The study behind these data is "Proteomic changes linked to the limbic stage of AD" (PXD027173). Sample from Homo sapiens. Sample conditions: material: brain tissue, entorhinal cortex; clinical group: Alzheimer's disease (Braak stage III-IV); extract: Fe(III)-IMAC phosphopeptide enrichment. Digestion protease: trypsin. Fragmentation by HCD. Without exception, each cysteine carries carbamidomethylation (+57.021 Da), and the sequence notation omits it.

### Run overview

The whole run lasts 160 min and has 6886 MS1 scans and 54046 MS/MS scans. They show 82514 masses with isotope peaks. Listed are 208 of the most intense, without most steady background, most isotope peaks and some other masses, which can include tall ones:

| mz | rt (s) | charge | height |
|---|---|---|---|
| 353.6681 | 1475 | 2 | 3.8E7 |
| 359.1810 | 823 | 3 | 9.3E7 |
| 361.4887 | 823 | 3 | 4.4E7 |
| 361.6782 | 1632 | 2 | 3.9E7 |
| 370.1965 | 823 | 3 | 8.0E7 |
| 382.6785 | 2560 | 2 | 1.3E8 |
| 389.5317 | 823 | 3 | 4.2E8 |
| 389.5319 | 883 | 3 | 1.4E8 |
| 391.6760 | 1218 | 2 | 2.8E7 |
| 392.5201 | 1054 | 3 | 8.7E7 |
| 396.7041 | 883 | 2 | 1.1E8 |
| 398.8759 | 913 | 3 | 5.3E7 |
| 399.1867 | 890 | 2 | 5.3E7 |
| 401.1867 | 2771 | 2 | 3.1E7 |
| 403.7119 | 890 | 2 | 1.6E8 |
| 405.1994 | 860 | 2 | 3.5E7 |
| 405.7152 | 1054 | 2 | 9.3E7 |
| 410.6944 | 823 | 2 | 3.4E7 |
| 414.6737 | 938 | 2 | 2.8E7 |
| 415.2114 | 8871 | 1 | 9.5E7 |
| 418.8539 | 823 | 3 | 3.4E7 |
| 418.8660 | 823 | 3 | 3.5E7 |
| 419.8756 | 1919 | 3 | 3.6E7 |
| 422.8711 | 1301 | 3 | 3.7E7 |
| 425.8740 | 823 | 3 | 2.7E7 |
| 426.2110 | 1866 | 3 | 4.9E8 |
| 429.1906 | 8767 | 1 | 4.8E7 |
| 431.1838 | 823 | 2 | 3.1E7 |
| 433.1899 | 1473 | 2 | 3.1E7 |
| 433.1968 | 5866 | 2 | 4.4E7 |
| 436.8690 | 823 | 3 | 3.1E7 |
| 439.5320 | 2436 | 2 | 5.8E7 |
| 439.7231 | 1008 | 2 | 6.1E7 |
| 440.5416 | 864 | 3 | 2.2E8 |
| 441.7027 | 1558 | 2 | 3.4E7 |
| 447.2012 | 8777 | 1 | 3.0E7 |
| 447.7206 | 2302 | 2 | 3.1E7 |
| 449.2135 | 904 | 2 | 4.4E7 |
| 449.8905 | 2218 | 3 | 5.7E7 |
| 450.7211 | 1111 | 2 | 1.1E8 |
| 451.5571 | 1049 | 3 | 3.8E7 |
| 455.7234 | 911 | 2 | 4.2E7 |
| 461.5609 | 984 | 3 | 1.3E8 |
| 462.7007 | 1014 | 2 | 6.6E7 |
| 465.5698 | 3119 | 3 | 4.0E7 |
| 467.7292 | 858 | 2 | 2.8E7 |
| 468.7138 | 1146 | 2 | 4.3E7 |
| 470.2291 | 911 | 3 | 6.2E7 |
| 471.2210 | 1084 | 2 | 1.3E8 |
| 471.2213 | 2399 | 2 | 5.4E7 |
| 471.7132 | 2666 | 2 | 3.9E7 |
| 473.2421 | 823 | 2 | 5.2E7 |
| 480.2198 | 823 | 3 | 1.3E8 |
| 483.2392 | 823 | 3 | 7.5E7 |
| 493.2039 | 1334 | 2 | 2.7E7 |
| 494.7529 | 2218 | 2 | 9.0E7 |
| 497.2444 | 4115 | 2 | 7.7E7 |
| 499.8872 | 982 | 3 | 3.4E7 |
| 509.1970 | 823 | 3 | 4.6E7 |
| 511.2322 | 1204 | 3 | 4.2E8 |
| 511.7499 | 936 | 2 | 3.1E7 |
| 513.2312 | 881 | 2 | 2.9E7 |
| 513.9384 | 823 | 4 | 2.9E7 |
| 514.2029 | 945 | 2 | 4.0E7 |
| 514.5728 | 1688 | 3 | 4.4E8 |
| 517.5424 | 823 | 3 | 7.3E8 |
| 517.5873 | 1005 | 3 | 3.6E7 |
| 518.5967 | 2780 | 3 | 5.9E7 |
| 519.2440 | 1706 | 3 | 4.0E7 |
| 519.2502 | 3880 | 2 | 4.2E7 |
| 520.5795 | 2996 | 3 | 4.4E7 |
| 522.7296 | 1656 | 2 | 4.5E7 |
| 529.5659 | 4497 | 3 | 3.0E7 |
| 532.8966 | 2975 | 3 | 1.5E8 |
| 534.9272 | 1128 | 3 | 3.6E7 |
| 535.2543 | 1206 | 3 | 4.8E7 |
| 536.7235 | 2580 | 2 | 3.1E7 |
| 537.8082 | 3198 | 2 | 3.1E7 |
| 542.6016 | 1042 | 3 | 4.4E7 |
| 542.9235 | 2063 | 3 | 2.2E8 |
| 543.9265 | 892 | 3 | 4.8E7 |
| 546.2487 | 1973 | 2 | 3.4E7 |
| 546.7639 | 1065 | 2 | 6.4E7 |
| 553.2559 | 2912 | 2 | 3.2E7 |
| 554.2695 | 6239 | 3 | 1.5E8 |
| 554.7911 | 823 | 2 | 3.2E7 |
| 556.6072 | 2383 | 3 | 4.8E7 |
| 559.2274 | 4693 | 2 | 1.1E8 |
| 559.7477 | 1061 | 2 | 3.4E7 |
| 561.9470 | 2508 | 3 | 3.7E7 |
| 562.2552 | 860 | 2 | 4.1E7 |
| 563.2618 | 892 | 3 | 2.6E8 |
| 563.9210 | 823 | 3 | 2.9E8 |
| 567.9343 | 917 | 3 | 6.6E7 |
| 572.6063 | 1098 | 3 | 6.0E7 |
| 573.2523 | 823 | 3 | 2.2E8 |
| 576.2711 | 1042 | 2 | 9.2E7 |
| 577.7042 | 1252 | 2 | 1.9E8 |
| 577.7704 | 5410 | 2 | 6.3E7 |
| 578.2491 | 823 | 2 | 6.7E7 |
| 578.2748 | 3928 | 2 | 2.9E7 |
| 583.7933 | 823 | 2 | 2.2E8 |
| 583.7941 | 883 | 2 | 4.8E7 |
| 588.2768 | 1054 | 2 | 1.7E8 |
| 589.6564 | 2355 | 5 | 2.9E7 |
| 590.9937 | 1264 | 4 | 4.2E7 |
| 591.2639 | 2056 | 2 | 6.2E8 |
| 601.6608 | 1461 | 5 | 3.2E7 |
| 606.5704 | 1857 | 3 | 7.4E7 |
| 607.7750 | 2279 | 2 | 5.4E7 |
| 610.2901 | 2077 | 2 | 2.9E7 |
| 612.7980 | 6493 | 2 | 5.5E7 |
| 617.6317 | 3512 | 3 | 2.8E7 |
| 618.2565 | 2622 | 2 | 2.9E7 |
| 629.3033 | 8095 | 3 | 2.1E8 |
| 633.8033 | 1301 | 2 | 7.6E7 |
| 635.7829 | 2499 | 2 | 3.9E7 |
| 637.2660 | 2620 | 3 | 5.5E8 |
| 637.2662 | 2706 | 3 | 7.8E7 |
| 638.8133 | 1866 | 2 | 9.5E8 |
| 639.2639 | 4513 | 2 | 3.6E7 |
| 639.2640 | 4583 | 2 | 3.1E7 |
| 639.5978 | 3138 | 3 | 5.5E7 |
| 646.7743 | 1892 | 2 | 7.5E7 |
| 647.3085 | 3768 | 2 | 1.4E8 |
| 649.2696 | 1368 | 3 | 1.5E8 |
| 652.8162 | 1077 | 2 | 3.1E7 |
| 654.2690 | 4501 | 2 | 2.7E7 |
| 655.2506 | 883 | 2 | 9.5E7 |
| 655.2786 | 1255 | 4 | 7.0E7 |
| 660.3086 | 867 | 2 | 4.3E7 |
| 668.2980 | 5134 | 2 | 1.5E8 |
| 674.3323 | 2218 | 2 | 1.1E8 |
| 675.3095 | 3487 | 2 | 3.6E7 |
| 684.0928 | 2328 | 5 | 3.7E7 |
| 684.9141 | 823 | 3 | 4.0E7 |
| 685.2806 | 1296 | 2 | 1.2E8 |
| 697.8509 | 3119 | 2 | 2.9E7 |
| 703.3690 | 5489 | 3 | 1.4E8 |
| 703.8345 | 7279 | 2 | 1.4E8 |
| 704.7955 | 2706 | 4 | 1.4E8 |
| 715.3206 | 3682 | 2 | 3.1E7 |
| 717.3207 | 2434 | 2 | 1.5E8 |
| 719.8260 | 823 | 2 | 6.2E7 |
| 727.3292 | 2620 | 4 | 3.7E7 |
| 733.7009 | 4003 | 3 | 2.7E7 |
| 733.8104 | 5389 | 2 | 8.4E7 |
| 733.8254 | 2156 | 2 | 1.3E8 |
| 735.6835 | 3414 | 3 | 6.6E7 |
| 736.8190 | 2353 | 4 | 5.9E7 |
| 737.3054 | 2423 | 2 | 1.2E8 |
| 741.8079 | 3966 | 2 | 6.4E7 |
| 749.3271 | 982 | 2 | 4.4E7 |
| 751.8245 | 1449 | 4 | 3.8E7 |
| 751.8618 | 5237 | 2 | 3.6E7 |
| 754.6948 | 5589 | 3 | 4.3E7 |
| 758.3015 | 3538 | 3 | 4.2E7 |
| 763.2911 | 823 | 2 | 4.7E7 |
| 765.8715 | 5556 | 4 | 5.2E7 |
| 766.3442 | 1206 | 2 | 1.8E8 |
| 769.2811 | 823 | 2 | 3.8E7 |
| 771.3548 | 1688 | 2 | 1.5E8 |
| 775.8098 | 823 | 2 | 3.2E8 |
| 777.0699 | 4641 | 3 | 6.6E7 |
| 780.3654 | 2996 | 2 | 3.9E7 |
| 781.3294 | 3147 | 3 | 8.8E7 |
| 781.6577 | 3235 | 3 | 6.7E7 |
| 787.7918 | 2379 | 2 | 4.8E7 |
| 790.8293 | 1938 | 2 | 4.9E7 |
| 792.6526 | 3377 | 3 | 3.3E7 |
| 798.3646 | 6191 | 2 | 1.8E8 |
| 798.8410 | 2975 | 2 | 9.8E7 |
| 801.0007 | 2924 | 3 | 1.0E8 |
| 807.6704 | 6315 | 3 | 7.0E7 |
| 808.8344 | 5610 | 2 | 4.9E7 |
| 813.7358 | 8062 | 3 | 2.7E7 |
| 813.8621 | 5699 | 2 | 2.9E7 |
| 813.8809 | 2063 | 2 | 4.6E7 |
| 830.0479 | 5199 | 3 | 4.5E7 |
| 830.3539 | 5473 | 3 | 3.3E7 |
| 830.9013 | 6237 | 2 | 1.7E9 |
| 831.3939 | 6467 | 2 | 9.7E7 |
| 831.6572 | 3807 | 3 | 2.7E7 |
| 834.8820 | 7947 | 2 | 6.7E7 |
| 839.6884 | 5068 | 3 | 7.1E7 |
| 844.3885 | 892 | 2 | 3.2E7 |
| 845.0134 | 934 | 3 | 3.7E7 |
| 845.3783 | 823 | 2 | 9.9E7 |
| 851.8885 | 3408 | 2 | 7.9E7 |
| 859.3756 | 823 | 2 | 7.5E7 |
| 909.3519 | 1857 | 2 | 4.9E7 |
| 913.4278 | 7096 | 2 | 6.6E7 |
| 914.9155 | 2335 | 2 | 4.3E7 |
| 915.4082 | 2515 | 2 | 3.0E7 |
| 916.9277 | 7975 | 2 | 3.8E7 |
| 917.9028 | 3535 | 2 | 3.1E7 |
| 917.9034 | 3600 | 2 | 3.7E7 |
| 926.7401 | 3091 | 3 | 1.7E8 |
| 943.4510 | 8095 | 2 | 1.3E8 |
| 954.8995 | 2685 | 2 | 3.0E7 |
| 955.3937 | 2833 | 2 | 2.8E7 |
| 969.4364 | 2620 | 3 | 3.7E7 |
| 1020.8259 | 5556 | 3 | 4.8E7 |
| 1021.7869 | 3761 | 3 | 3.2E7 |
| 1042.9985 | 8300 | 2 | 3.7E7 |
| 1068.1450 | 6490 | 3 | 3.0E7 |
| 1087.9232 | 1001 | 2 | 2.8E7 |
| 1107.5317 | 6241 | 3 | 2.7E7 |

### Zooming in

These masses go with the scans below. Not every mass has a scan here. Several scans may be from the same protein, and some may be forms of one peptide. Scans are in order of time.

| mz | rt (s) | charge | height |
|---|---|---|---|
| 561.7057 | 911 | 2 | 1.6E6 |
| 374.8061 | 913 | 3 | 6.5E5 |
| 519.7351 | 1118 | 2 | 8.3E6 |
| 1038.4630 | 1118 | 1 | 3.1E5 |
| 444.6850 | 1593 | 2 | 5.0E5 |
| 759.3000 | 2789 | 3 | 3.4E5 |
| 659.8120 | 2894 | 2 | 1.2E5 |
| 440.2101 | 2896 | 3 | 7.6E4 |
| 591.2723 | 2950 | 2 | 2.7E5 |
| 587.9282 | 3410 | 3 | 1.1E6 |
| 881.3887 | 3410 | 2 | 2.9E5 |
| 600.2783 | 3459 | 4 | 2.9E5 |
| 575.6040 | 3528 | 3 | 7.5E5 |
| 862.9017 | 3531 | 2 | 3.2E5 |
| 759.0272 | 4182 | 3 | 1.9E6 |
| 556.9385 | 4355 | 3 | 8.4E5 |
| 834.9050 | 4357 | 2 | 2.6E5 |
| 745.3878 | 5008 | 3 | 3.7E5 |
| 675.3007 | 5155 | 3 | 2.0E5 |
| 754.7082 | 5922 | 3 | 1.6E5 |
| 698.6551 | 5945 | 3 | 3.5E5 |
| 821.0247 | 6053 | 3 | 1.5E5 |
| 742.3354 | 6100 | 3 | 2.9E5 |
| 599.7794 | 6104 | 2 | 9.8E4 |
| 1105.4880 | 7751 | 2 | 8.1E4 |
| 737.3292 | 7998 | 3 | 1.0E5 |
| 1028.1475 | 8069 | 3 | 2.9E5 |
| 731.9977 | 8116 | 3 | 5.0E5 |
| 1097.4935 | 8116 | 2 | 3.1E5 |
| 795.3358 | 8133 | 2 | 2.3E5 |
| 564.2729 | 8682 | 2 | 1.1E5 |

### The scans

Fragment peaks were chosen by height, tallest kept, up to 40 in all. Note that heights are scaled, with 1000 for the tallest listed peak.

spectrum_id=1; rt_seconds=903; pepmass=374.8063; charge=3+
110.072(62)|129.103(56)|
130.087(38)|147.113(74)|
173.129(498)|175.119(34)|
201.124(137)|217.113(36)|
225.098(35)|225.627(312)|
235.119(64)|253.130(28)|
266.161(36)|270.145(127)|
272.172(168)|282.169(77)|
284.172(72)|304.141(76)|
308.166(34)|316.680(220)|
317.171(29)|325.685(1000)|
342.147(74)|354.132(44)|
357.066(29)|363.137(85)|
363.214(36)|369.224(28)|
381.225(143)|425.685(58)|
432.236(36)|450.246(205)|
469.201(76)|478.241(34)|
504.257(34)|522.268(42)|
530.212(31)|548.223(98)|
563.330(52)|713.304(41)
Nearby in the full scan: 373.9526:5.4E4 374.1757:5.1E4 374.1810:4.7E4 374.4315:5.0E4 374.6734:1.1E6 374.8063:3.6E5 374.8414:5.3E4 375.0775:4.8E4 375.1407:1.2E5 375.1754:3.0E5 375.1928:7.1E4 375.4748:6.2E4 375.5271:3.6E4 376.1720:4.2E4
Fragment assignments:
175.119	y1+ +R
272.172	y2+ +P
369.224	y3+ +P
713.304	y6-H3PO4+
425.685	y7-H3PO4++
469.201	y8-H3PO4++
342.147	precursor-H3PO4+++
110.072	immonium H
Ranked matches:
1) SSHCDS(ph)PPR - 0.90
From: BCL2/adenovirus E1B 19 kDa protein-interacting protein 3 (BNIP3, Q12983)

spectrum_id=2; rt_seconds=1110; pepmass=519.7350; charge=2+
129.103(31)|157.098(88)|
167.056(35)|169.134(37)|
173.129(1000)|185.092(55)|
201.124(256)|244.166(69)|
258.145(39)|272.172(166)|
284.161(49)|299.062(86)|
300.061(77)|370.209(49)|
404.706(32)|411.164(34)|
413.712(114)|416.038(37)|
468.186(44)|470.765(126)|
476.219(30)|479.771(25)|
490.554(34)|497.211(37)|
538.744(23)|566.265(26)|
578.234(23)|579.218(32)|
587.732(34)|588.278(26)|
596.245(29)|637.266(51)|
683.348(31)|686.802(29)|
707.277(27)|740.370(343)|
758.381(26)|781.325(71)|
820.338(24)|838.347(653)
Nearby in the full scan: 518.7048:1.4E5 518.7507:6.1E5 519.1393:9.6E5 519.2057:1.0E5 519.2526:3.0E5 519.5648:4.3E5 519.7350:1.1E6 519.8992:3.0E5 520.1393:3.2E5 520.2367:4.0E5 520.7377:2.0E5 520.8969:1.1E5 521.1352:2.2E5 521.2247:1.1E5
Fragment assignments:
244.166	y2+ +PK
411.164	y3+ +S(ph)
468.186	y4+ +G
596.245	y5+ +Q
781.325	y7+ +GQ
838.347	y8+ +G
476.219	y9++ +L
201.124	b2+ +SL
258.145	b3+ +G
129.103	y1-H2O+
370.209	y4-H3PO4+
578.234	y5-H2O+
579.218	y5-NH3+
707.277	y6-NH3+
683.348	y7-H3PO4+
740.370	y8-H3PO4+
820.338	y8-H2O+
173.129	a2+
Ranked matches:
1) SLGGQQGS(ph)PK - 0.99
From: Isoform 3 of IQ motif and SEC7 domain-containing protein 1 (IQSEC1, Q6DN90-3) (or a close relative)

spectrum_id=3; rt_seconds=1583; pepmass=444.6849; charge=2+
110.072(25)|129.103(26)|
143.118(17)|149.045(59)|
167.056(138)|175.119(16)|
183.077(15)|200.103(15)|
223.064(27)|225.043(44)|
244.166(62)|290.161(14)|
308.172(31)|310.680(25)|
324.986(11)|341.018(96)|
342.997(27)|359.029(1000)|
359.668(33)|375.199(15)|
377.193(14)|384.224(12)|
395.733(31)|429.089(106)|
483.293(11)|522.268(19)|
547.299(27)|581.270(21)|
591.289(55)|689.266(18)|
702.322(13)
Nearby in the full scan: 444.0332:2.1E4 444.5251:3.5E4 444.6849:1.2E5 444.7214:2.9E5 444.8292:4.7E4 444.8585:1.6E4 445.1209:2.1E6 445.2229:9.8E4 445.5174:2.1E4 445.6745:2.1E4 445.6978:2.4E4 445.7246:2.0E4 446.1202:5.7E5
Fragment assignments:
175.119	y1+ +R
375.199	y3+ +AE
522.268	y4+ +F
689.266	y5+ +S(ph)
200.103	b2+ +AQ
591.289	y5-H3PO4+
183.077	b2-NH3+
Ranked matches:
1) AQS(ph)FAER - 0.90
From: Phosphoribosyl pyrophosphate synthase-associated protein 2 (PRPSAP2, O60256)

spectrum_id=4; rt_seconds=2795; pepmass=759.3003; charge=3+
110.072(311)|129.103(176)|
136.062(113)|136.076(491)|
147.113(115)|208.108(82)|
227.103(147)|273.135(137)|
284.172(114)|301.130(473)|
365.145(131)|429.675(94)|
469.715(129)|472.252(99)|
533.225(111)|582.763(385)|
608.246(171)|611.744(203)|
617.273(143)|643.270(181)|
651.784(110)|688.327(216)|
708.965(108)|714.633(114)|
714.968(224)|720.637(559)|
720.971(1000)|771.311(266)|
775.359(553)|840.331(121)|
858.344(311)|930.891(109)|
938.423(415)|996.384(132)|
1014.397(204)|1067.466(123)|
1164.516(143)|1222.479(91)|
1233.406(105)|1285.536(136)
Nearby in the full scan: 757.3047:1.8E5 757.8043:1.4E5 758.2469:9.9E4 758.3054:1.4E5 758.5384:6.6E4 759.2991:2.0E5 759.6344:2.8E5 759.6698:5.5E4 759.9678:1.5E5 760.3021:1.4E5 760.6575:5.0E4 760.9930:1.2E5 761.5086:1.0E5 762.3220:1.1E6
Fragment assignments:
147.113	y1+ +K
284.172	y2+ +H
472.252	y4+ +ST
688.327	y6+ +SE
775.359	y7+ +S
938.423	y8+ +Y
469.715	y8++
1067.466	y9+ +E
1164.516	y10+ +P
582.763	y10++
301.130	b2+ +HY
608.246	b5+ +YSG
771.311	b6+ +Y
858.344	b7+ +S
429.675	b7++
129.103	y1-H2O+
617.273	y11-H3PO4++
840.331	b7-H2O+
1014.397	b9-H3PO4+
273.135	a2+
227.103	internal PE
110.072	immonium H
136.076	immonium Y
Ranked matches:
1) HYYSGYSSS(ph)PEYSSESTHK - 0.90
2) HYYSGYSS(ph)SPEYSSESTHK - 0.05
From: Protein phosphatase 1 regulatory subunit 29 (ELFN2, Q5R3F8)

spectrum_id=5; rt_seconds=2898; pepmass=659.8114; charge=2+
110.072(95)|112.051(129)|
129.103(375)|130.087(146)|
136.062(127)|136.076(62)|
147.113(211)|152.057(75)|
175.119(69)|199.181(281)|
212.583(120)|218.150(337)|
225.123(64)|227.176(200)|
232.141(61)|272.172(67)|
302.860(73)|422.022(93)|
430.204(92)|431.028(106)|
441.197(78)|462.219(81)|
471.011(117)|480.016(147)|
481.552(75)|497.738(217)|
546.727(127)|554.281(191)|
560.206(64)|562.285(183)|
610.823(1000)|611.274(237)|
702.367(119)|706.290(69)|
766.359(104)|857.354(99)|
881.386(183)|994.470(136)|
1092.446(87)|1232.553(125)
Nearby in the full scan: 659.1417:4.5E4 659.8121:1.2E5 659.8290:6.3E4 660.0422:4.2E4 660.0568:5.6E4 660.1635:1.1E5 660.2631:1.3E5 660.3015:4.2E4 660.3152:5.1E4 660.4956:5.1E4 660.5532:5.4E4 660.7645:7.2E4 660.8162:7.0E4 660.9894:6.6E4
Fragment assignments:
175.119	y1+ +R
232.141	y2+ +G
1092.446	y9+
546.727	y9++
227.176	b2+ +IL
430.204	y4-H3PO4+
766.359	y7-H3PO4+
881.386	y8-H3PO4+
441.197	y8-H3PO4++
994.470	y9-H3PO4+
497.738	y9-H3PO4++
554.281	y10-H3PO4++
199.181	a2+
610.823	precursor-H3PO4++
110.072	immonium H
Ranked matches:
1) ILLDAQHES(ph)GR - 0.99
From: BCL2/adenovirus E1B 19 kDa protein-interacting protein 3 (BNIP3, Q12983)

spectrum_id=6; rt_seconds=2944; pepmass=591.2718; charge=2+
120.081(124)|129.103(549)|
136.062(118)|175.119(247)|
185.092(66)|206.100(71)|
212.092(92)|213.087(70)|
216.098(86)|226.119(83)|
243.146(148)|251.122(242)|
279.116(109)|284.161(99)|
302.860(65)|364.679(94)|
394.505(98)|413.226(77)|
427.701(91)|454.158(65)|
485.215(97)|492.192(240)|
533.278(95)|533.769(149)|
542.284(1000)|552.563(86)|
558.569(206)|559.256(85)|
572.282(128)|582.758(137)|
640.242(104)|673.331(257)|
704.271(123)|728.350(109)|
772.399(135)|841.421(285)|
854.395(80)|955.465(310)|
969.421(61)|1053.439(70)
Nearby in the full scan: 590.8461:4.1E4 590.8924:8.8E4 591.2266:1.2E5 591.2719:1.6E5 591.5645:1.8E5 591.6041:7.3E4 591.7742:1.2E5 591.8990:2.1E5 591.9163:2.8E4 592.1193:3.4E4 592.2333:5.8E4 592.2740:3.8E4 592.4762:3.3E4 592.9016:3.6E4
Fragment assignments:
175.119	y1+ +R
572.282	y4+ +YSF
673.331	y5+ +T
772.399	y6+ +V
1053.439	y8+ +NS(ph)
243.146	b2+ +KN
841.421	y7-H3PO4+
955.465	y8-H3PO4+
226.119	b2-NH3+
542.284	precursor-H3PO4++
582.758	precursor-NH3++
120.081	immonium F
Ranked matches:
1) KNS(ph)VTYSFR - 0.99
From: Isoform 3 of IQ motif and SEC7 domain-containing protein 1 (IQSEC1, Q6DN90-3) (or a close relative)

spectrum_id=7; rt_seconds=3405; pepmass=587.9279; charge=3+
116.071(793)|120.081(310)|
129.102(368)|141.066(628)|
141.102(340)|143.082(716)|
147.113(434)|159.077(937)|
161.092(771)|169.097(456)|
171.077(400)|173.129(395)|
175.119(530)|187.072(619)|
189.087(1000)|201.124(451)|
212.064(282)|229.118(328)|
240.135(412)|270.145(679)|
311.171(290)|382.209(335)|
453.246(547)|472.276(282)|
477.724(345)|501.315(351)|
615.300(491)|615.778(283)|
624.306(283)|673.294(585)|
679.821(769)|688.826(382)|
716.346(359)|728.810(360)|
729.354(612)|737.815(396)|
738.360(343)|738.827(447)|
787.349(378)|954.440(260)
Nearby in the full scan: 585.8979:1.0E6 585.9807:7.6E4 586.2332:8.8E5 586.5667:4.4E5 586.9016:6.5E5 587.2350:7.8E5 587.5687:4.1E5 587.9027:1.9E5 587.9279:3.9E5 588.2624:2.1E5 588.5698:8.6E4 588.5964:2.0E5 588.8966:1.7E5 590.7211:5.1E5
Fragment assignments:
175.119	y1+ +R
501.315	y4+ +PTK
954.440	y8+
477.724	y8++
615.778	y10++ +FE
673.294	y11++ +D
737.815	y12++ +E
787.349	y13++ +V
189.087	b2+ +ST
624.306	y11-H3PO4++
688.826	y12-H3PO4++
728.810	y12-H2O++
738.360	y13-H3PO4++
171.077	b2-H2O+
270.145	b3-H2O+
161.092	a2+
173.129	internal TV-CO
201.124	internal TV
229.118	internal VE
120.081	immonium F
Ranked matches:
1) STVEDFEANTS(ph)PTKR - 0.85
2) STVEDFEANT(ph)SPTKR - 0.10
From: Protein FAM171B (FAM171B, Q6P995)

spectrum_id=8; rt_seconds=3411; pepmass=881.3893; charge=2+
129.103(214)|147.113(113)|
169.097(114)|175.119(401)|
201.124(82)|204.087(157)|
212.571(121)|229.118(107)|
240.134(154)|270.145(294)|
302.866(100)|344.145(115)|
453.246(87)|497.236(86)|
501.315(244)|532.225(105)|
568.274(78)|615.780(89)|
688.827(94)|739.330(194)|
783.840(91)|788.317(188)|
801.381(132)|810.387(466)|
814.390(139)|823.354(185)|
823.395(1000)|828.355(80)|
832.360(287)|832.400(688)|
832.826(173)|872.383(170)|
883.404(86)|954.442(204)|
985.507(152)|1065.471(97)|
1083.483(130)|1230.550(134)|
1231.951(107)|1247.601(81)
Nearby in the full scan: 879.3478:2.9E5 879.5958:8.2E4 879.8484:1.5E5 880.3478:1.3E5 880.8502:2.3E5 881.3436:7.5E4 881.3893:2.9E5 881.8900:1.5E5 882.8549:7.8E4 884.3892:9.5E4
Same neutral mass as scan 7, in a different charge state and at about the same time. Recurring here: that scan's y1+, y4+, y8+ and y10++.
Fragment assignments:
175.119	y1+ +R
501.315	y4+ +PTK
883.404	y7+ +NTS(ph)
954.442	y8+ +A
1083.483	y9+ +E
1230.550	y10+ +F
615.780	y10++
532.225	b5+
985.507	y9-H3PO4+
1065.471	y9-H2O+
1247.601	y11-H3PO4+
688.827	y12-H3PO4++
270.145	b3-H2O+
832.400	precursor-H3PO4++
872.383	precursor-H2O++
344.145	internal VED
Ranked matches:
1) STVEDFEANTS(ph)PTKR - 0.90
2) STVEDFEANT(ph)SPTKR - 0.05
From: Protein FAM171B (FAM171B, Q6P995)

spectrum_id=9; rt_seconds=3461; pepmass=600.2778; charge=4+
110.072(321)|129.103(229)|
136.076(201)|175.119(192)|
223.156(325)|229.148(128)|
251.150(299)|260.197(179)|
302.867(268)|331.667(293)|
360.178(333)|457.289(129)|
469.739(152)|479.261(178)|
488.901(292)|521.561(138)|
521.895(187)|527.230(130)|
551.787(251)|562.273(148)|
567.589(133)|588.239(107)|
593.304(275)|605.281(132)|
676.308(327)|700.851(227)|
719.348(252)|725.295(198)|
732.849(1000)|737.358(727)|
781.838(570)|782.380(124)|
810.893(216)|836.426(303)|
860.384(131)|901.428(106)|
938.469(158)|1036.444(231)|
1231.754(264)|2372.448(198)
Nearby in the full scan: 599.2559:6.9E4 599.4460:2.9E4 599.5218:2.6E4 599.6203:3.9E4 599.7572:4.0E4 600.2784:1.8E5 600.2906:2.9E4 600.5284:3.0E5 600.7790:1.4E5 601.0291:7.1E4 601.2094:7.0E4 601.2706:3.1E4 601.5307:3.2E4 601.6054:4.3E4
Fragment assignments:
457.289	y4+
229.148	y4++
1036.444	y9+
725.295	y12++ +M(ox)EH
781.838	y13++ +I
521.561	y13+++
251.150	b2+ +HI
479.261	b4+ +LD
593.304	b6+ +GG
737.358	b8+ +SG
836.426	b9+ +V
129.103	y1-H2O+
938.469	y9-H3PO4+
469.739	y9-H3PO4++
676.308	y12-H3PO4++
732.849	y13-H3PO4++
782.380	y14-H3PO4++
810.893	y15-H3PO4++
331.667	b7-H2O++
719.348	b8-H2O+
360.178	b8-H2O++
223.156	a2+
527.230	internal IM(ox)EH
110.072	immonium H
521.895	y13+++ isotope
Ranked matches:
1) HILDGGSGVIM(ox)EHPGEES(ph)PGRK - 0.90
From: Protein FAM171B (FAM171B, Q6P995)

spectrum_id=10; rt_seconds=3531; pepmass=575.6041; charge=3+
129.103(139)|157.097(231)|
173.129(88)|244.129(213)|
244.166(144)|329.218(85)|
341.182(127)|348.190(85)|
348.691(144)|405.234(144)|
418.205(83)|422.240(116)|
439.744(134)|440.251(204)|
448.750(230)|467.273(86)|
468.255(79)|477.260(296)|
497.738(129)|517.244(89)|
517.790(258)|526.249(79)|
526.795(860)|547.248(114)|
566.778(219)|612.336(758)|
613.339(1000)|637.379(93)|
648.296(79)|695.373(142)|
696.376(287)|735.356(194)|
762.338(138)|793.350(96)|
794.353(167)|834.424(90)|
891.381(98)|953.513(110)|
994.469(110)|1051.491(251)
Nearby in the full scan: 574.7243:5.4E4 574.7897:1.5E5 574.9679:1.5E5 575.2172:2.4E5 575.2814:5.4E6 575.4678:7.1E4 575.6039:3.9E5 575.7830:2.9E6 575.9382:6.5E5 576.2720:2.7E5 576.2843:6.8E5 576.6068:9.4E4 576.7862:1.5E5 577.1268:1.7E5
Fragment assignments:
418.205	y3+ +ENR
547.248	y4+ +E
648.296	y5+ +T
762.338	y6+ +N
891.381	y7+ +E
735.356	b6+
834.424	b7+ +V
467.273	b4-H3PO4+
637.379	b6-H3PO4+
Ranked matches:
1) RLS(ph)QIGVENTEENR - 0.90
From: Fructose-bisphosphate aldolase C (ALDOC, P09972)

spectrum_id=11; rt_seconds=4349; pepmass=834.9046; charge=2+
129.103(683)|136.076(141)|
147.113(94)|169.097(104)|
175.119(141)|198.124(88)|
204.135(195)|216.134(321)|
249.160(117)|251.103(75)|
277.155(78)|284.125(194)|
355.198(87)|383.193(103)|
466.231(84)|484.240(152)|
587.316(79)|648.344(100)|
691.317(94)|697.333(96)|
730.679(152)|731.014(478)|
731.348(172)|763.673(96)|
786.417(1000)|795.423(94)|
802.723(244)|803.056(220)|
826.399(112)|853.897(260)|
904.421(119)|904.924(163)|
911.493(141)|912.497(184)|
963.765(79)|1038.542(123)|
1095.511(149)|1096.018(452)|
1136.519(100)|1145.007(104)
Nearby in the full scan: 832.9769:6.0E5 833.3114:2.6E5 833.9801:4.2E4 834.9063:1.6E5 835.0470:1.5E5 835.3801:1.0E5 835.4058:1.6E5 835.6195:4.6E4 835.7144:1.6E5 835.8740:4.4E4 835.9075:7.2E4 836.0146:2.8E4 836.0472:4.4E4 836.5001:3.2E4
Fragment assignments:
175.119	y1+ +R
587.316	y5+
911.493	y8+ +PLN
277.155	b2+ +YI
249.160	a2+
826.399	precursor-NH3++
136.076	immonium Y
Ranked matches:
1) YIEKGS(ph)PLNSPLDR - 0.90
From: Protein phosphatase 1 regulatory subunit 29 (ELFN2, Q5R3F8)

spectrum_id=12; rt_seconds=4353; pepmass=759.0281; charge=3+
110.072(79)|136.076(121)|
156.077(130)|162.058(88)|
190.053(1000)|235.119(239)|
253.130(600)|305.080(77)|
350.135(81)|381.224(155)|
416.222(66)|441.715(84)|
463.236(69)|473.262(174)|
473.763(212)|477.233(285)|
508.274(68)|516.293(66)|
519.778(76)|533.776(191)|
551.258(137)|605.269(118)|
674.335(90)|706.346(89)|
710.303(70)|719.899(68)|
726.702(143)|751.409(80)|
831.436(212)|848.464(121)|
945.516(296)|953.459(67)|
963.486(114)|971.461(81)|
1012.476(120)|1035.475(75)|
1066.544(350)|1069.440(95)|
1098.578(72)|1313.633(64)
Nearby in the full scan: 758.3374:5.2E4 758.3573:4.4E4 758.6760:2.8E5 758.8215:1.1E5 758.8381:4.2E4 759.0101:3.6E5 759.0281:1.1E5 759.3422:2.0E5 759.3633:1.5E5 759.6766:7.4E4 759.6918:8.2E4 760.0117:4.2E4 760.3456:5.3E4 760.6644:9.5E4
Fragment assignments: nothing assigned
Ranked matches: not identified

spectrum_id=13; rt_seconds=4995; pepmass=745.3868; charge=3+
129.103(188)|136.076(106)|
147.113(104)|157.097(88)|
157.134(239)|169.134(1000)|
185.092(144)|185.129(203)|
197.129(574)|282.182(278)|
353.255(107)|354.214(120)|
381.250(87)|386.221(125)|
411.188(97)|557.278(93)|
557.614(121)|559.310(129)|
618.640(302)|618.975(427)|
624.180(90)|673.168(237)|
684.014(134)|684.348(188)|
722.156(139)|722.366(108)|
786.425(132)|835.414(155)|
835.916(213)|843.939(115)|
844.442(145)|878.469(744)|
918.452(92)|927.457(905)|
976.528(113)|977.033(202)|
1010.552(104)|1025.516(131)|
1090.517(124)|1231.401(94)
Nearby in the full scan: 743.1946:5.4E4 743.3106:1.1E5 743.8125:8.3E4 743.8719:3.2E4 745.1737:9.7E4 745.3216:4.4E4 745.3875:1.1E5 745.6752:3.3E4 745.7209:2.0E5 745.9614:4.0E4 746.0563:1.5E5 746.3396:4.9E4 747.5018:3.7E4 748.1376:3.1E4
Fragment assignments:
147.113	y1+ +K
559.310	y5+
1090.517	y10+
722.366	y13++ +PQK
835.414	y15++ +PE
927.457	y17++ +PS
1025.516	y19++ +PV
684.014	y19+++
185.129	b2+ +LA
282.182	b3+ +P
381.250	b4+ +V
129.103	y1-H2O+
786.425	y15-H3PO4++
878.469	y17-H3PO4++
918.452	y17-H2O++
976.528	y19-H3PO4++
157.134	a2+
353.255	a4+
157.097	internal PS-CO
169.134	internal PV-CO
185.092	internal PS
197.129	internal PV
354.214	internal PQK
411.188	internal PSPE
684.348	y19+++ isotope
835.916	y15++ isotope
977.033	y19-H3PO4++ isotope
Ranked matches:
1) LAPVPSPEPQKPAPVS(ph)PESVK - 0.90
From: Chromosome alignment-maintaining phosphoprotein 1 (CHAMP1, Q96JM3)

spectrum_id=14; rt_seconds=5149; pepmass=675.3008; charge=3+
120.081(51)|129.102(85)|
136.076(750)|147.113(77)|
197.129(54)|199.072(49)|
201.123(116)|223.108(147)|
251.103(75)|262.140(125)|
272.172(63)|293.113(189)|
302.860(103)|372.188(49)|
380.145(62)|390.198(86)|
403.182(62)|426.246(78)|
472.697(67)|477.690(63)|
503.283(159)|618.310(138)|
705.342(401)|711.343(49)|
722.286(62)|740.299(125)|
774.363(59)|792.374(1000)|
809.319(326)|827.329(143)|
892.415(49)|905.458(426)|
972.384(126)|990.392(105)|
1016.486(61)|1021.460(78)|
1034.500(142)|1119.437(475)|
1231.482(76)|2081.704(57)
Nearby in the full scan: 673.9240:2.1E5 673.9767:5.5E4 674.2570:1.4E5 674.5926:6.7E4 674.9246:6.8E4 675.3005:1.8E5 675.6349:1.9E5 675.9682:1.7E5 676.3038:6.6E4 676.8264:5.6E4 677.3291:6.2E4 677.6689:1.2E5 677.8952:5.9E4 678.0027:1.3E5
Fragment assignments:
147.113	y1+ +K
262.140	y2+ +D
390.198	y3+ +Q
503.283	y4+ +L
618.310	y5+ +D
705.342	y6+ +S
792.374	y7+ +S
905.458	y8+ +L
1034.500	y9+ +E
740.299	b6+
827.329	b7+ +S
990.392	b8+ +Y
1119.437	b9+ +E
129.102	y1-H2O+
372.188	y3-H2O+
774.363	y7-H2O+
1016.486	y9-H2O+
426.246	b4-H3PO4+
722.286	b6-H2O+
809.319	b7-H2O+
892.415	b8-H3PO4+
972.384	b8-H2O+
1021.460	b9-H3PO4+
201.123	internal LS
223.108	internal SY-CO
251.103	internal SY
293.113	internal YE
380.145	internal ESY
403.182	internal LSSD
136.076	immonium Y
Ranked matches:
1) SRS(ph)LSESYELSSDLQDK - 0.65
2) S(ph)RSLSESYELSSDLQDK - 0.25
3) SRSLS(ph)ESYELSSDLQDK - 0.10
From: Isoform 3 of IQ motif and SEC7 domain-containing protein 1 (IQSEC1, Q6DN90-3) (or a close relative)

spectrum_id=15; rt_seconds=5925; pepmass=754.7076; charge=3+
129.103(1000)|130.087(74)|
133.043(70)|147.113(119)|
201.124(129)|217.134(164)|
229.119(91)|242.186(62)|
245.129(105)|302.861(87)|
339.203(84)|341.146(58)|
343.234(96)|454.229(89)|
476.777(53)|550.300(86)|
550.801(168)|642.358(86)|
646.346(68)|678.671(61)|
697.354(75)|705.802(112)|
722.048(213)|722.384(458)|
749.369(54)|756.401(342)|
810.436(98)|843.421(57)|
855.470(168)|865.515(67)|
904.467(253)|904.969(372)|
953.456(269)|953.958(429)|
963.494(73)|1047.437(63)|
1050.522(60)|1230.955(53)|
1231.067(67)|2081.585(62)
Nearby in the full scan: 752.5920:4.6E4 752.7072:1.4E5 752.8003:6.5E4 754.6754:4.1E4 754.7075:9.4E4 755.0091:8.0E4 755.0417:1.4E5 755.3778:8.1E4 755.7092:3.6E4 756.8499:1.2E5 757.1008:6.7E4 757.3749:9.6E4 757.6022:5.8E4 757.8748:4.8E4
Fragment assignments:
147.113	y1+ +K
343.234	y3+ +PV
963.494	y8+
1050.522	y9+ +S
953.456	y16++
678.671	y17+++ +K
229.119	b2+ +DL
697.354	b6+
810.436	b7+ +I
129.103	y1-H2O+
130.087	y1-NH3+
865.515	y8-H3PO4+
476.777	y9-H3PO4++
904.467	y16-H3PO4++
339.203	b3-H2O+
201.124	a2+
722.048	precursor-H3PO4+++
341.146	internal PEN
454.229	internal PENI
133.043	immonium C(cam)
722.384	precursor-H3PO4+++ isotope
904.969	y16-H3PO4++ isotope
953.958	y16++ isotope
Ranked matches:
1) DLKPENILCESPEKVS(ph)PVK - 0.90
From: MAP kinase-interacting serine/threonine-protein kinase 1 (MKNK1, Q9BUB5)

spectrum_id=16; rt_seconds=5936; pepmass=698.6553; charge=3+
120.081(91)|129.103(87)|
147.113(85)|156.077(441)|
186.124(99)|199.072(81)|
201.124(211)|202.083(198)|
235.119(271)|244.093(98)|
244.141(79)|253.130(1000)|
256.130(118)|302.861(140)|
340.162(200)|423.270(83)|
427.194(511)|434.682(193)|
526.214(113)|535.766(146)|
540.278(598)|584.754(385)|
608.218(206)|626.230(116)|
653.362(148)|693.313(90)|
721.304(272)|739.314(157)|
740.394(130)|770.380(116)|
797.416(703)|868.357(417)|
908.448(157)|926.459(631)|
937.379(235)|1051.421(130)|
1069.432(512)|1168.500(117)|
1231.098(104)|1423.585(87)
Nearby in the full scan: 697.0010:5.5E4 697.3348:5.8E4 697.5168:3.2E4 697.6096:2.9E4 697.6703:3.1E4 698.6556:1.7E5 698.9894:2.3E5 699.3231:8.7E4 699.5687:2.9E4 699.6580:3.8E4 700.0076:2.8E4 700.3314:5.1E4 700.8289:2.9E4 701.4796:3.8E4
Fragment assignments:
156.077	y1+ +H
253.130	y2+ +P
340.162	y3+ +S
427.194	y4+ +S
540.278	y5+ +I
653.362	y6+ +I
740.394	y7+ +S
797.416	y8+ +G
926.459	y9+ +E
244.141	b2+ +RS
626.230	b6+
739.314	b7+ +L
868.357	b8+ +E
434.682	b8++
1069.432	b10+ +SN
1168.500	b11+ +V
584.754	b11++
721.304	b14++ +EGS
235.119	y2-H2O+
908.448	y9-H2O+
608.218	b6-H2O+
770.380	b8-H3PO4+
937.379	b9-H2O+
1051.421	b10-H2O+
526.214	b10-H2O++
535.766	b11-H3PO4++
1423.585	b14-H2O+
201.124	internal SL
202.083	internal SN
Ranked matches:
1) RSS(ph)AGSLESNVEGSIISSPH - 0.80
2) RS(ph)SAGSLESNVEGSIISSPH - 0.15
3) RSSAGS(ph)LESNVEGSIISSPH - 0.05
From: Isoform 3 of IQ motif and SEC7 domain-containing protein 1 (IQSEC1, Q6DN90-3)

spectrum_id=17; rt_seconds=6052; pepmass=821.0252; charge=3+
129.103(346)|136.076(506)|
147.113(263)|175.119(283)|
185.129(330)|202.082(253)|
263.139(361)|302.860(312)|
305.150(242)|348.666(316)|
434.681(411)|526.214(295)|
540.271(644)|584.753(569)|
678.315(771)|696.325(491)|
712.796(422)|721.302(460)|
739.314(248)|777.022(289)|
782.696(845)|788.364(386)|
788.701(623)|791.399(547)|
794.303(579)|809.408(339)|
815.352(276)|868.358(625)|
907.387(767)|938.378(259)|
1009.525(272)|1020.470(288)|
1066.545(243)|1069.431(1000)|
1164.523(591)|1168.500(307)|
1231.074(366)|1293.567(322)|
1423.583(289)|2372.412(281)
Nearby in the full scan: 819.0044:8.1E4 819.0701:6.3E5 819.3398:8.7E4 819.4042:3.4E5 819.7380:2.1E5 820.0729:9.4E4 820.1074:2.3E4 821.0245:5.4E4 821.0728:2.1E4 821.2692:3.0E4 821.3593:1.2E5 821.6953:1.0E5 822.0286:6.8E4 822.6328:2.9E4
Fragment assignments:
175.119	y1+ +R
540.271	y4+ +PHM
794.303	y6+ +SS(ph)
907.387	y7+ +I
1020.470	y8+ +I
1164.523	y10+ +GS
1293.567	y11+ +E
739.314	b7+
868.358	b8+ +E
434.681	b8++
1069.431	b10+ +SN
1168.500	b11+ +V
584.753	b11++
721.302	b14++ +EGS
305.150	y5-H3PO4++
696.325	y6-H3PO4+
348.666	y6-H3PO4++
809.408	y7-H3PO4+
1009.525	y9-H3PO4+
1066.545	y10-H3PO4+
526.214	b10-H2O++
1423.583	b14-H2O+
712.796	b14-NH3++
788.364	precursor-H3PO4+++
815.352	precursor-NH3+++
202.082	internal SN
788.701	precursor-H3PO4+++ isotope
Ranked matches:
1) RSS(ph)AGSLESNVEGSIISS(ph)PHMR - 0.30
2) RSSAGS(ph)LESNVEGSIISS(ph)PHMR - 0.30
3) RS(ph)SAGSLESNVEGSIISS(ph)PHMR - 0.30
From: Isoform 3 of IQ motif and SEC7 domain-containing protein 1 (IQSEC1, Q6DN90-3)

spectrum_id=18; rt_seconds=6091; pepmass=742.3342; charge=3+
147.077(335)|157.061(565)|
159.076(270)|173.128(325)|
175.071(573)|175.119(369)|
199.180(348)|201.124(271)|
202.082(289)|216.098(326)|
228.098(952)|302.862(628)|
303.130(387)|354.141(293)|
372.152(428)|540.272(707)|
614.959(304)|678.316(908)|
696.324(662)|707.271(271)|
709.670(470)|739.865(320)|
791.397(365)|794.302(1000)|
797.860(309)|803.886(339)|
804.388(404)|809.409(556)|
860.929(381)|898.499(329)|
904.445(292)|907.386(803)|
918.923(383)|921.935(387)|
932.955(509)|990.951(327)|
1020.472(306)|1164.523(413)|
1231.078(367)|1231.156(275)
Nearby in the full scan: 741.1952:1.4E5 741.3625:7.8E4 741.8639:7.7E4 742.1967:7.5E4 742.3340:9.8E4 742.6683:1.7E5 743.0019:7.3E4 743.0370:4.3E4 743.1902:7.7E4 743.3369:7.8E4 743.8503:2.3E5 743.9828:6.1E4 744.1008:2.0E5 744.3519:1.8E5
Fragment assignments:
175.119	y1+ +R
540.272	y4+ +PHM
707.271	y5+ +S(ph)
354.141	y5++
794.302	y6+ +S
907.386	y7+ +I
1020.472	y8+ +I
1164.523	y10+ +GS
175.071	b2+ +SS
303.130	b4+ +AG
696.324	y6-H3PO4+
809.409	y7-H3PO4+
157.061	b2-H2O+
228.098	b3-H2O+
372.152	b5-H2O+
147.077	a2+
709.670	precursor-H3PO4+++
159.076	internal SA
173.128	internal SL-CO
201.124	internal SL
202.082	internal SN
216.098	internal SAG
Ranked matches:
1) SSAGSLESNVEGSIISS(ph)PHMR - 0.90
From: Isoform 3 of IQ motif and SEC7 domain-containing protein 1 (IQSEC1, Q6DN90-3)

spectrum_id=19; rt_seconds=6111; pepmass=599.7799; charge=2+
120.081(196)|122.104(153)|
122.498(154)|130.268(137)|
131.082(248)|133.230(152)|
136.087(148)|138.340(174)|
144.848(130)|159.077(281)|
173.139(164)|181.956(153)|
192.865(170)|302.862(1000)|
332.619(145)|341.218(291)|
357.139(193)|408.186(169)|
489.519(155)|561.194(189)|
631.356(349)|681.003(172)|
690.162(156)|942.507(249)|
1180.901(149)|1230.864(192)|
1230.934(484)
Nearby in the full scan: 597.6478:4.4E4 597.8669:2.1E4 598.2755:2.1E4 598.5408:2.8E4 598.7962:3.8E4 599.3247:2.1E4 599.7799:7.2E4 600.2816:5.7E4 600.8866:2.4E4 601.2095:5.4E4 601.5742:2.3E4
Fragment assignments:
631.356	y5+
159.077	b2+ +SA
942.507	y8-H3PO4+
357.139	b4-H3PO4+
131.082	a2+
Ranked matches:
1) SADT(ph)LWGIQK - 0.85
2) anything else - 0.15
From: L-lactate dehydrogenase A chain (LDHA, P00338)

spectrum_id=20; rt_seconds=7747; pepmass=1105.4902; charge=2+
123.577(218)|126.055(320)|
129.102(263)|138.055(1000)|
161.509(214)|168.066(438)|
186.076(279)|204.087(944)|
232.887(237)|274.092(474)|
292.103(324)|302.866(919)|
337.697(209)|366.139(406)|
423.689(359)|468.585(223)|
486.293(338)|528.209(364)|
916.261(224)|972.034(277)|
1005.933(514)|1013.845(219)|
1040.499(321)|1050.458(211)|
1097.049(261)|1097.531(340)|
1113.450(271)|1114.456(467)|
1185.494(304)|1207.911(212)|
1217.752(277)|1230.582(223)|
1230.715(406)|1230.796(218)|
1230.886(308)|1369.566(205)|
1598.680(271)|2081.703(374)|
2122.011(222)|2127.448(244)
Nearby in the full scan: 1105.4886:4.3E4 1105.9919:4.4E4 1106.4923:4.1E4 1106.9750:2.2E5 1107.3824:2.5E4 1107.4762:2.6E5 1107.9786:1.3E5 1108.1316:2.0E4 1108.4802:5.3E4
Fragment assignments:
486.293	y4+
1113.450	y9+
1369.566	y12+ +GQA
1097.531	b10+
129.102	y1-H2O+
Ranked matches:
1) LSPWEDLGQAPTM(ox)DS(ph)PLEK - 0.55
2) anything else - 0.45
From: Phospholipid phosphatase-related protein type 2 (PLPPR2, Q96GM1), if the peptide is right

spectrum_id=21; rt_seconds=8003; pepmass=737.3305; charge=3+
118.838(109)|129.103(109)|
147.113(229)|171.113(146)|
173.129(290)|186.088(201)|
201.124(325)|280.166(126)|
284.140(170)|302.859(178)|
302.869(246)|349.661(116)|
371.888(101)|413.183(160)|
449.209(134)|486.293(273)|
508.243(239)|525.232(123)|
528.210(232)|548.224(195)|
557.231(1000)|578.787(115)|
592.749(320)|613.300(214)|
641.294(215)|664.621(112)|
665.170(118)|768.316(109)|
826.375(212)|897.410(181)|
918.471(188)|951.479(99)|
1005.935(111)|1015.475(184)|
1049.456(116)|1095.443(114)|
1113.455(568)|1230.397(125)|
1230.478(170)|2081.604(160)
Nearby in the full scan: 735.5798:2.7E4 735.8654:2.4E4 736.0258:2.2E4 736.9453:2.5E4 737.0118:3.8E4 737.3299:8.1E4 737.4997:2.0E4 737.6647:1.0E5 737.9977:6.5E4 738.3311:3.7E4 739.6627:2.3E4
Fragment assignments:
147.113	y1+ +K
486.293	y4+ +PLE
768.316	y6+ +DS(ph)
1113.455	y9+ +PTM(ox)
557.231	y9++
592.749	y10++ +A
201.124	b2+ +LS
613.300	b5+ +PWE
129.103	y1-H2O+
1015.475	y9-H3PO4+
1049.456	y9-CH4SO+
1095.443	y9-H2O+
508.243	y9-H3PO4++
525.232	y9-CH4SO++
548.224	y9-H2O++
280.166	b3-H2O+
173.129	a2+
171.113	internal LG
186.088	internal GQ
284.140	internal PW
413.183	internal PWE
528.210	internal PWED
641.294	internal PWEDL
Ranked matches:
1) LSPWEDLGQAPTM(ox)DS(ph)PLEK - 0.90
From: Phospholipid phosphatase-related protein type 2 (PLPPR2, Q96GM1)

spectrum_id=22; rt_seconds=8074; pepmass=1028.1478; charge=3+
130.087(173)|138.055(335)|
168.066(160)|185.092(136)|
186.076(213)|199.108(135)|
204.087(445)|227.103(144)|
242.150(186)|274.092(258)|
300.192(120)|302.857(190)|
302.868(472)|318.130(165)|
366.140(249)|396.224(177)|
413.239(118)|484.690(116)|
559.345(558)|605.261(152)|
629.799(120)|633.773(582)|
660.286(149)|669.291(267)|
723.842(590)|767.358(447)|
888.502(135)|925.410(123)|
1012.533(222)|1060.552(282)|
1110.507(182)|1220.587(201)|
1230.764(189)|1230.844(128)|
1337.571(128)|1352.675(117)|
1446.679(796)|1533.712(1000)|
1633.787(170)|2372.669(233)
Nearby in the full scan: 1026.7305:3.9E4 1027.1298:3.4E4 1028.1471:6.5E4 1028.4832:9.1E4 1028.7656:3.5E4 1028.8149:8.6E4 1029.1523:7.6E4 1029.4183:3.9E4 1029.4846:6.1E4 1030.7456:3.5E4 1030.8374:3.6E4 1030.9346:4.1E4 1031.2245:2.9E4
Fragment assignments:
559.345	y5+
888.502	y8+ +LSE
1060.552	y10+ +GD
1220.587	y11+ +C
1446.679	y13+ +PE
723.842	y13++
1533.712	y14+ +S
767.358	y14++
1337.571	b13+
130.087	y1-NH3+
396.224	b4-H2O+
1352.675	b14-H3PO4+
185.092	internal SP
199.108	internal PT
227.103	internal PE
242.150	internal QL
300.192	internal LVS
413.239	internal PTTL
Ranked matches:
1) QVSVTNDGS(ph)QLGALVSPECGDLSEPTTLK - 0.35
2) QVS(ph)VTNDGSQLGALVSPECGDLSEPTTLK - 0.35
3) QVSVT(ph)NDGSQLGALVSPECGDLSEPTTLK - 0.15
From: Isoform 3 of IQ motif and SEC7 domain-containing protein 1 (IQSEC1, Q6DN90-3) (or a close relative)

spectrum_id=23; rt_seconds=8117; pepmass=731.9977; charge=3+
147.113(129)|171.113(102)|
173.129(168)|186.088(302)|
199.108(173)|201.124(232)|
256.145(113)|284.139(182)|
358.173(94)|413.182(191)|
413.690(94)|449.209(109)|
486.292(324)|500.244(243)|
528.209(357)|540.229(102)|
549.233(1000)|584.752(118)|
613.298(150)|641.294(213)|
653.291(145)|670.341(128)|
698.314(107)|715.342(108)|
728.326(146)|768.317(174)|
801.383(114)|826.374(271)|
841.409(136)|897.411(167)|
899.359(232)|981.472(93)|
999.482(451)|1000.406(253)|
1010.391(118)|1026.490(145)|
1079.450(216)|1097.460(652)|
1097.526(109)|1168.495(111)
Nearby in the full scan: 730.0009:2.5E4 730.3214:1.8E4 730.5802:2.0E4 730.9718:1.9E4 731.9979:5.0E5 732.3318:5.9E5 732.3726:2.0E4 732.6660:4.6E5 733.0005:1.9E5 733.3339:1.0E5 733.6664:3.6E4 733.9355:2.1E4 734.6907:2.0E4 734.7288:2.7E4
Relative to scan 21, this peptide measures about 16.00 Da lighter. Shared peaks include scan 21's b2+, b5+, y1+, y4+ and y6+. Moved by the same mass, divided by the ion's charge: scan 21's y9+ to 1097.460, y9++ to 549.233, y10++ to 584.752.
Fragment assignments:
147.113	y1+ +K
486.292	y4+ +PLE
653.291	y5+ +S(ph)
768.317	y6+ +D
899.359	y7+ +M
1000.406	y8+ +T
1097.460	y9+ +P
549.233	y9++
1168.495	y10+ +A
584.752	y10++
201.124	b2+ +LS
613.298	b5+ +PWE
728.326	b6+ +D
841.409	b7+ +L
1026.490	b9+ +GQ
1097.526	b10+ +A
670.341	y6-H3PO4+
801.383	y7-H3PO4+
999.482	y9-H3PO4+
1079.450	y9-H2O+
500.244	y9-H3PO4++
540.229	y9-H2O++
173.129	a2+
171.113	internal LG
186.088	internal GQ
199.108	internal PT
256.145	internal PW-CO
284.139	internal PW
413.182	internal PWE
528.209	internal PWED
641.294	internal PWEDL
698.314	internal PWEDLG
Ranked matches:
1) LSPWEDLGQAPTMDS(ph)PLEK - 0.99
From: Phospholipid phosphatase-related protein type 2 (PLPPR2, Q96GM1)

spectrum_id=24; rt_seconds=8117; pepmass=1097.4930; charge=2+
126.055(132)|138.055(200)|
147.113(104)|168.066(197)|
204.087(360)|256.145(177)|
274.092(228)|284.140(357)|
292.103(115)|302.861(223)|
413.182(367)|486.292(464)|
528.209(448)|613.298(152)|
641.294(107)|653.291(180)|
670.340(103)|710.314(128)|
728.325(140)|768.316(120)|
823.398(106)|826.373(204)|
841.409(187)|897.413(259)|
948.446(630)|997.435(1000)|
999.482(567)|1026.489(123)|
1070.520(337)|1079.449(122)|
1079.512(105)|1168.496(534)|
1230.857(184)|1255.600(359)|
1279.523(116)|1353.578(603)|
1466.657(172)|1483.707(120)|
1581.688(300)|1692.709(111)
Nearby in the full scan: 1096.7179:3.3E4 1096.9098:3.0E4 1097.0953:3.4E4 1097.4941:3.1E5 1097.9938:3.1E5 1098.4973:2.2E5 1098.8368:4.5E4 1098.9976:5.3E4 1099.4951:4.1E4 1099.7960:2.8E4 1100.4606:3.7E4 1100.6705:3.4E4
Same neutral mass as scan 23, in a different charge state and at about the same time. Recurring here: scan 23's b6+, b7+, b9+, y1+, y4+, y5+, y6+ and y10+.
Fragment assignments:
147.113	y1+ +K
486.292	y4+ +PLE
653.291	y5+ +S(ph)
768.316	y6+ +D
1168.496	y10+
1353.578	y12+ +GQ
1466.657	y13+ +L
1581.688	y14+ +D
997.435	y17++ +PWE
613.298	b5+
728.325	b6+ +D
841.409	b7+ +L
1026.489	b9+ +GQ
670.340	y6-H3PO4+
999.482	y9-H3PO4+
1079.449	y9-H2O+
1070.520	y10-H3PO4+
1279.523	y11-NH3+
1255.600	y12-H3PO4+
1483.707	y14-H3PO4+
1692.709	y15-H2O+
948.446	y17-H3PO4++
710.314	b6-H2O+
823.398	b7-H2O+
1079.512	b10-H2O+
256.145	internal PW-CO
284.140	internal PW
413.182	internal PWE
528.209	internal PWED
641.294	internal PWEDL
Ranked matches:
1) LSPWEDLGQAPTMDS(ph)PLEK - 0.99
From: Phospholipid phosphatase-related protein type 2 (PLPPR2, Q96GM1)

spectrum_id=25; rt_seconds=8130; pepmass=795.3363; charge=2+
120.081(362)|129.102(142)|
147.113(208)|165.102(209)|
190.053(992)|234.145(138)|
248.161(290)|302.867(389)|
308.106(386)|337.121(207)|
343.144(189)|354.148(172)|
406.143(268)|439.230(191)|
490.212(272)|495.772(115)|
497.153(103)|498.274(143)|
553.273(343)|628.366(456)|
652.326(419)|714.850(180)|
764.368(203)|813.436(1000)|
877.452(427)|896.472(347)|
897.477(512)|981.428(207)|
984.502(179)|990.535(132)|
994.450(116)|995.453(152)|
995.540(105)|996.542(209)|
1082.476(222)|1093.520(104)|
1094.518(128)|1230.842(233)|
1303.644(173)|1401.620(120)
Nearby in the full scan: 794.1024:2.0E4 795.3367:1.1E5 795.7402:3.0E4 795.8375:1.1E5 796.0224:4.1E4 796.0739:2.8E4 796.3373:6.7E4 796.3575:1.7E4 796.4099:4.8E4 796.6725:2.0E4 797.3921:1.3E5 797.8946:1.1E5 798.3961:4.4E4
Fragment assignments:
147.113	y1+ +K
248.161	y2+ +T
813.436	y7+
994.450	y8+ +T(ph)
1093.520	y9+ +V
190.053	b1+ +(ac)-M(ox)
337.121	b2+ +F
497.153	b3+ +C
129.102	y1-H2O+
896.472	y8-H3PO4+
995.540	y9-H3PO4+
498.274	y9-H3PO4++
120.081	immonium F
1094.518	y9+ isotope
Ranked matches:
1) (ac)-M(ox)FCVT(ph)PPELETK - 0.99
From: Phosphoribosyl pyrophosphate synthase-associated protein 2 (PRPSAP2, O60256)

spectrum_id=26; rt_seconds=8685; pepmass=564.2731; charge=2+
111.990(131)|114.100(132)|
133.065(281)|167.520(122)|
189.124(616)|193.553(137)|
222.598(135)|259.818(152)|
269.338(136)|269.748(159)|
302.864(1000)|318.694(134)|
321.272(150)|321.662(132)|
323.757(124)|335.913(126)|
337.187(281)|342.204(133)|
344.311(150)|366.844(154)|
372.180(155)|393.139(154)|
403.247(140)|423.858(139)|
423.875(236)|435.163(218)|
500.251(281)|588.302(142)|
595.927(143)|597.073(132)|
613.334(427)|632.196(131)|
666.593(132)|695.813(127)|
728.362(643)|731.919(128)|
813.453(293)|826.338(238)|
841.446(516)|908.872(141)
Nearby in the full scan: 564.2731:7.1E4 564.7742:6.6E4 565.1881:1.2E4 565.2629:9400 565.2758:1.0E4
Fragment assignments:
189.124	y2+ +LG
435.163	b4+
826.338	b7+ +YLD
337.187	b4-H3PO4+
500.251	b5-H3PO4+
613.334	b6-H3PO4+
728.362	b7-H3PO4+
841.446	b8-H3PO4+
342.204	internal LDI
588.302	internal PVYLD
Ranked matches:
1) AS(ph)PVYLDILG - 0.99
From: BDNF/NT-3 growth factors receptor (NTRK2, Q16620)

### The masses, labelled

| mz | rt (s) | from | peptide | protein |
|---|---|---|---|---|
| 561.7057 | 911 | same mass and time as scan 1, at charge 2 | SSHCDS(ph)PPR | BNIP3 |
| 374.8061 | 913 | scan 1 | SSHCDS(ph)PPR | BNIP3 |
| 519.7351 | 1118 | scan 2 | SLGGQQGS(ph)PK | IQSEC1 (or a close relative) |
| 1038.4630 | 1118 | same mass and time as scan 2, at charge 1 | SLGGQQGS(ph)PK | IQSEC1 (or a close relative) |
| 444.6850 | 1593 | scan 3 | AQS(ph)FAER | PRPSAP2 |
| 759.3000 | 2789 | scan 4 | HYYSGYSSS(ph)PEYSSESTHK (site uncertain) | ELFN2 |
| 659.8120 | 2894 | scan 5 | ILLDAQHES(ph)GR | BNIP3 |
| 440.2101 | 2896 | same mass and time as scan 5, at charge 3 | ILLDAQHES(ph)GR | BNIP3 |
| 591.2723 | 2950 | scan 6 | KNS(ph)VTYSFR | IQSEC1 (or a close relative) |
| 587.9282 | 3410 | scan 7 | STVEDFEANTS(ph)PTKR (site uncertain) | FAM171B |
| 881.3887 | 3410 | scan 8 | STVEDFEANTS(ph)PTKR (site uncertain) | FAM171B |
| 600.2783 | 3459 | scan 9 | HILDGGSGVIM(ox)EHPGEES(ph)PGRK | FAM171B |
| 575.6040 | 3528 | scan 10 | RLS(ph)QIGVENTEENR | ALDOC |
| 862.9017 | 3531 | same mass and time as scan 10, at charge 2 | RLS(ph)QIGVENTEENR | ALDOC |
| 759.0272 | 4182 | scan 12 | unknown | - |
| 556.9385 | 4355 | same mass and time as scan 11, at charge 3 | YIEKGS(ph)PLNSPLDR | ELFN2 |
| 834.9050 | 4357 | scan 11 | YIEKGS(ph)PLNSPLDR | ELFN2 |
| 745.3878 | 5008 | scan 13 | LAPVPSPEPQKPAPVS(ph)PESVK | CHAMP1 |
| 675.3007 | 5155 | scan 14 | SRS(ph)LSESYELSSDLQDK (site uncertain) | IQSEC1 (or a close relative) |
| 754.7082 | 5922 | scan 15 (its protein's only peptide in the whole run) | DLKPENILCESPEKVS(ph)PVK | MKNK1 (rests on one peptide) |
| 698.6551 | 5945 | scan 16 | RSS(ph)AGSLESNVEGSIISSPH (site uncertain) | IQSEC1 |
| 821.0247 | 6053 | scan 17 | RSS(ph)AGSLESNVEGSIISS(ph)PHMR (site uncertain) | IQSEC1 |
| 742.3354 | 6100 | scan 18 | SSAGSLESNVEGSIISS(ph)PHMR | IQSEC1 |
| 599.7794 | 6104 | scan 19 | SADT(ph)LWGIQK | LDHA |
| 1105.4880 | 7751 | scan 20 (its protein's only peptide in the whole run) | LSPWEDLGQAPTM(ox)DS(ph)PLEK (uncertain) | PLPPR2, if the peptide is right (rests on one peptide) |
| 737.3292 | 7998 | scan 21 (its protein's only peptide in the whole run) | LSPWEDLGQAPTM(ox)DS(ph)PLEK | PLPPR2 (rests on one peptide) |
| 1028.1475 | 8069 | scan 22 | QVSVTNDGS(ph)QLGALVSPECGDLSEPTTLK (site uncertain) | IQSEC1 (or a close relative) |
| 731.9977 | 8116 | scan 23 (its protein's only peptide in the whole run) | LSPWEDLGQAPTMDS(ph)PLEK | PLPPR2 (rests on one peptide) |
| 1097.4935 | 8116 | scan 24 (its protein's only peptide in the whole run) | LSPWEDLGQAPTMDS(ph)PLEK | PLPPR2 (rests on one peptide) |
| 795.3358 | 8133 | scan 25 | (ac)-M(ox)FCVT(ph)PPELETK | PRPSAP2 |
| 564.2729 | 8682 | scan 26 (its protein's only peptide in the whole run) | AS(ph)PVYLDILG | NTRK2 (rests on one peptide) |

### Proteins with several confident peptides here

- Scans 1 and 5: 2 peptides of BCL2/adenovirus E1B 19 kDa protein-interacting protein 3 (BNIP3, Q12983). These scans cover residues 46-56 and 61-69 of its 194 residues.
- Scans 2, 6, 14, 16, 17, 18 and 22: 7 peptides of Isoform 3 of IQ motif and SEC7 domain-containing protein 1 (IQSEC1, Q6DN90-3). These scans cover residues 89-105, 182-210, 396-405, 781-789 and 924-945 of its 1114 residues. 4 of the peptides could also come from a close relative.
- Scans 3 and 25: 2 peptides of Phosphoribosyl pyrophosphate synthase-associated protein 2 (PRPSAP2, O60256). These scans cover residues 1-12 and 196-202 of its 369 residues.
- Scans 4 and 11: 2 peptides of Protein phosphatase 1 regulatory subunit 29 (ELFN2, Q5R3F8). These scans cover residues 663-676 and 750-768 of its 820 residues.
- Scans 7, 8 and 9: 2 peptides of Protein FAM171B (FAM171B, Q6P995). These scans cover residues 762-798 of its 826 residues.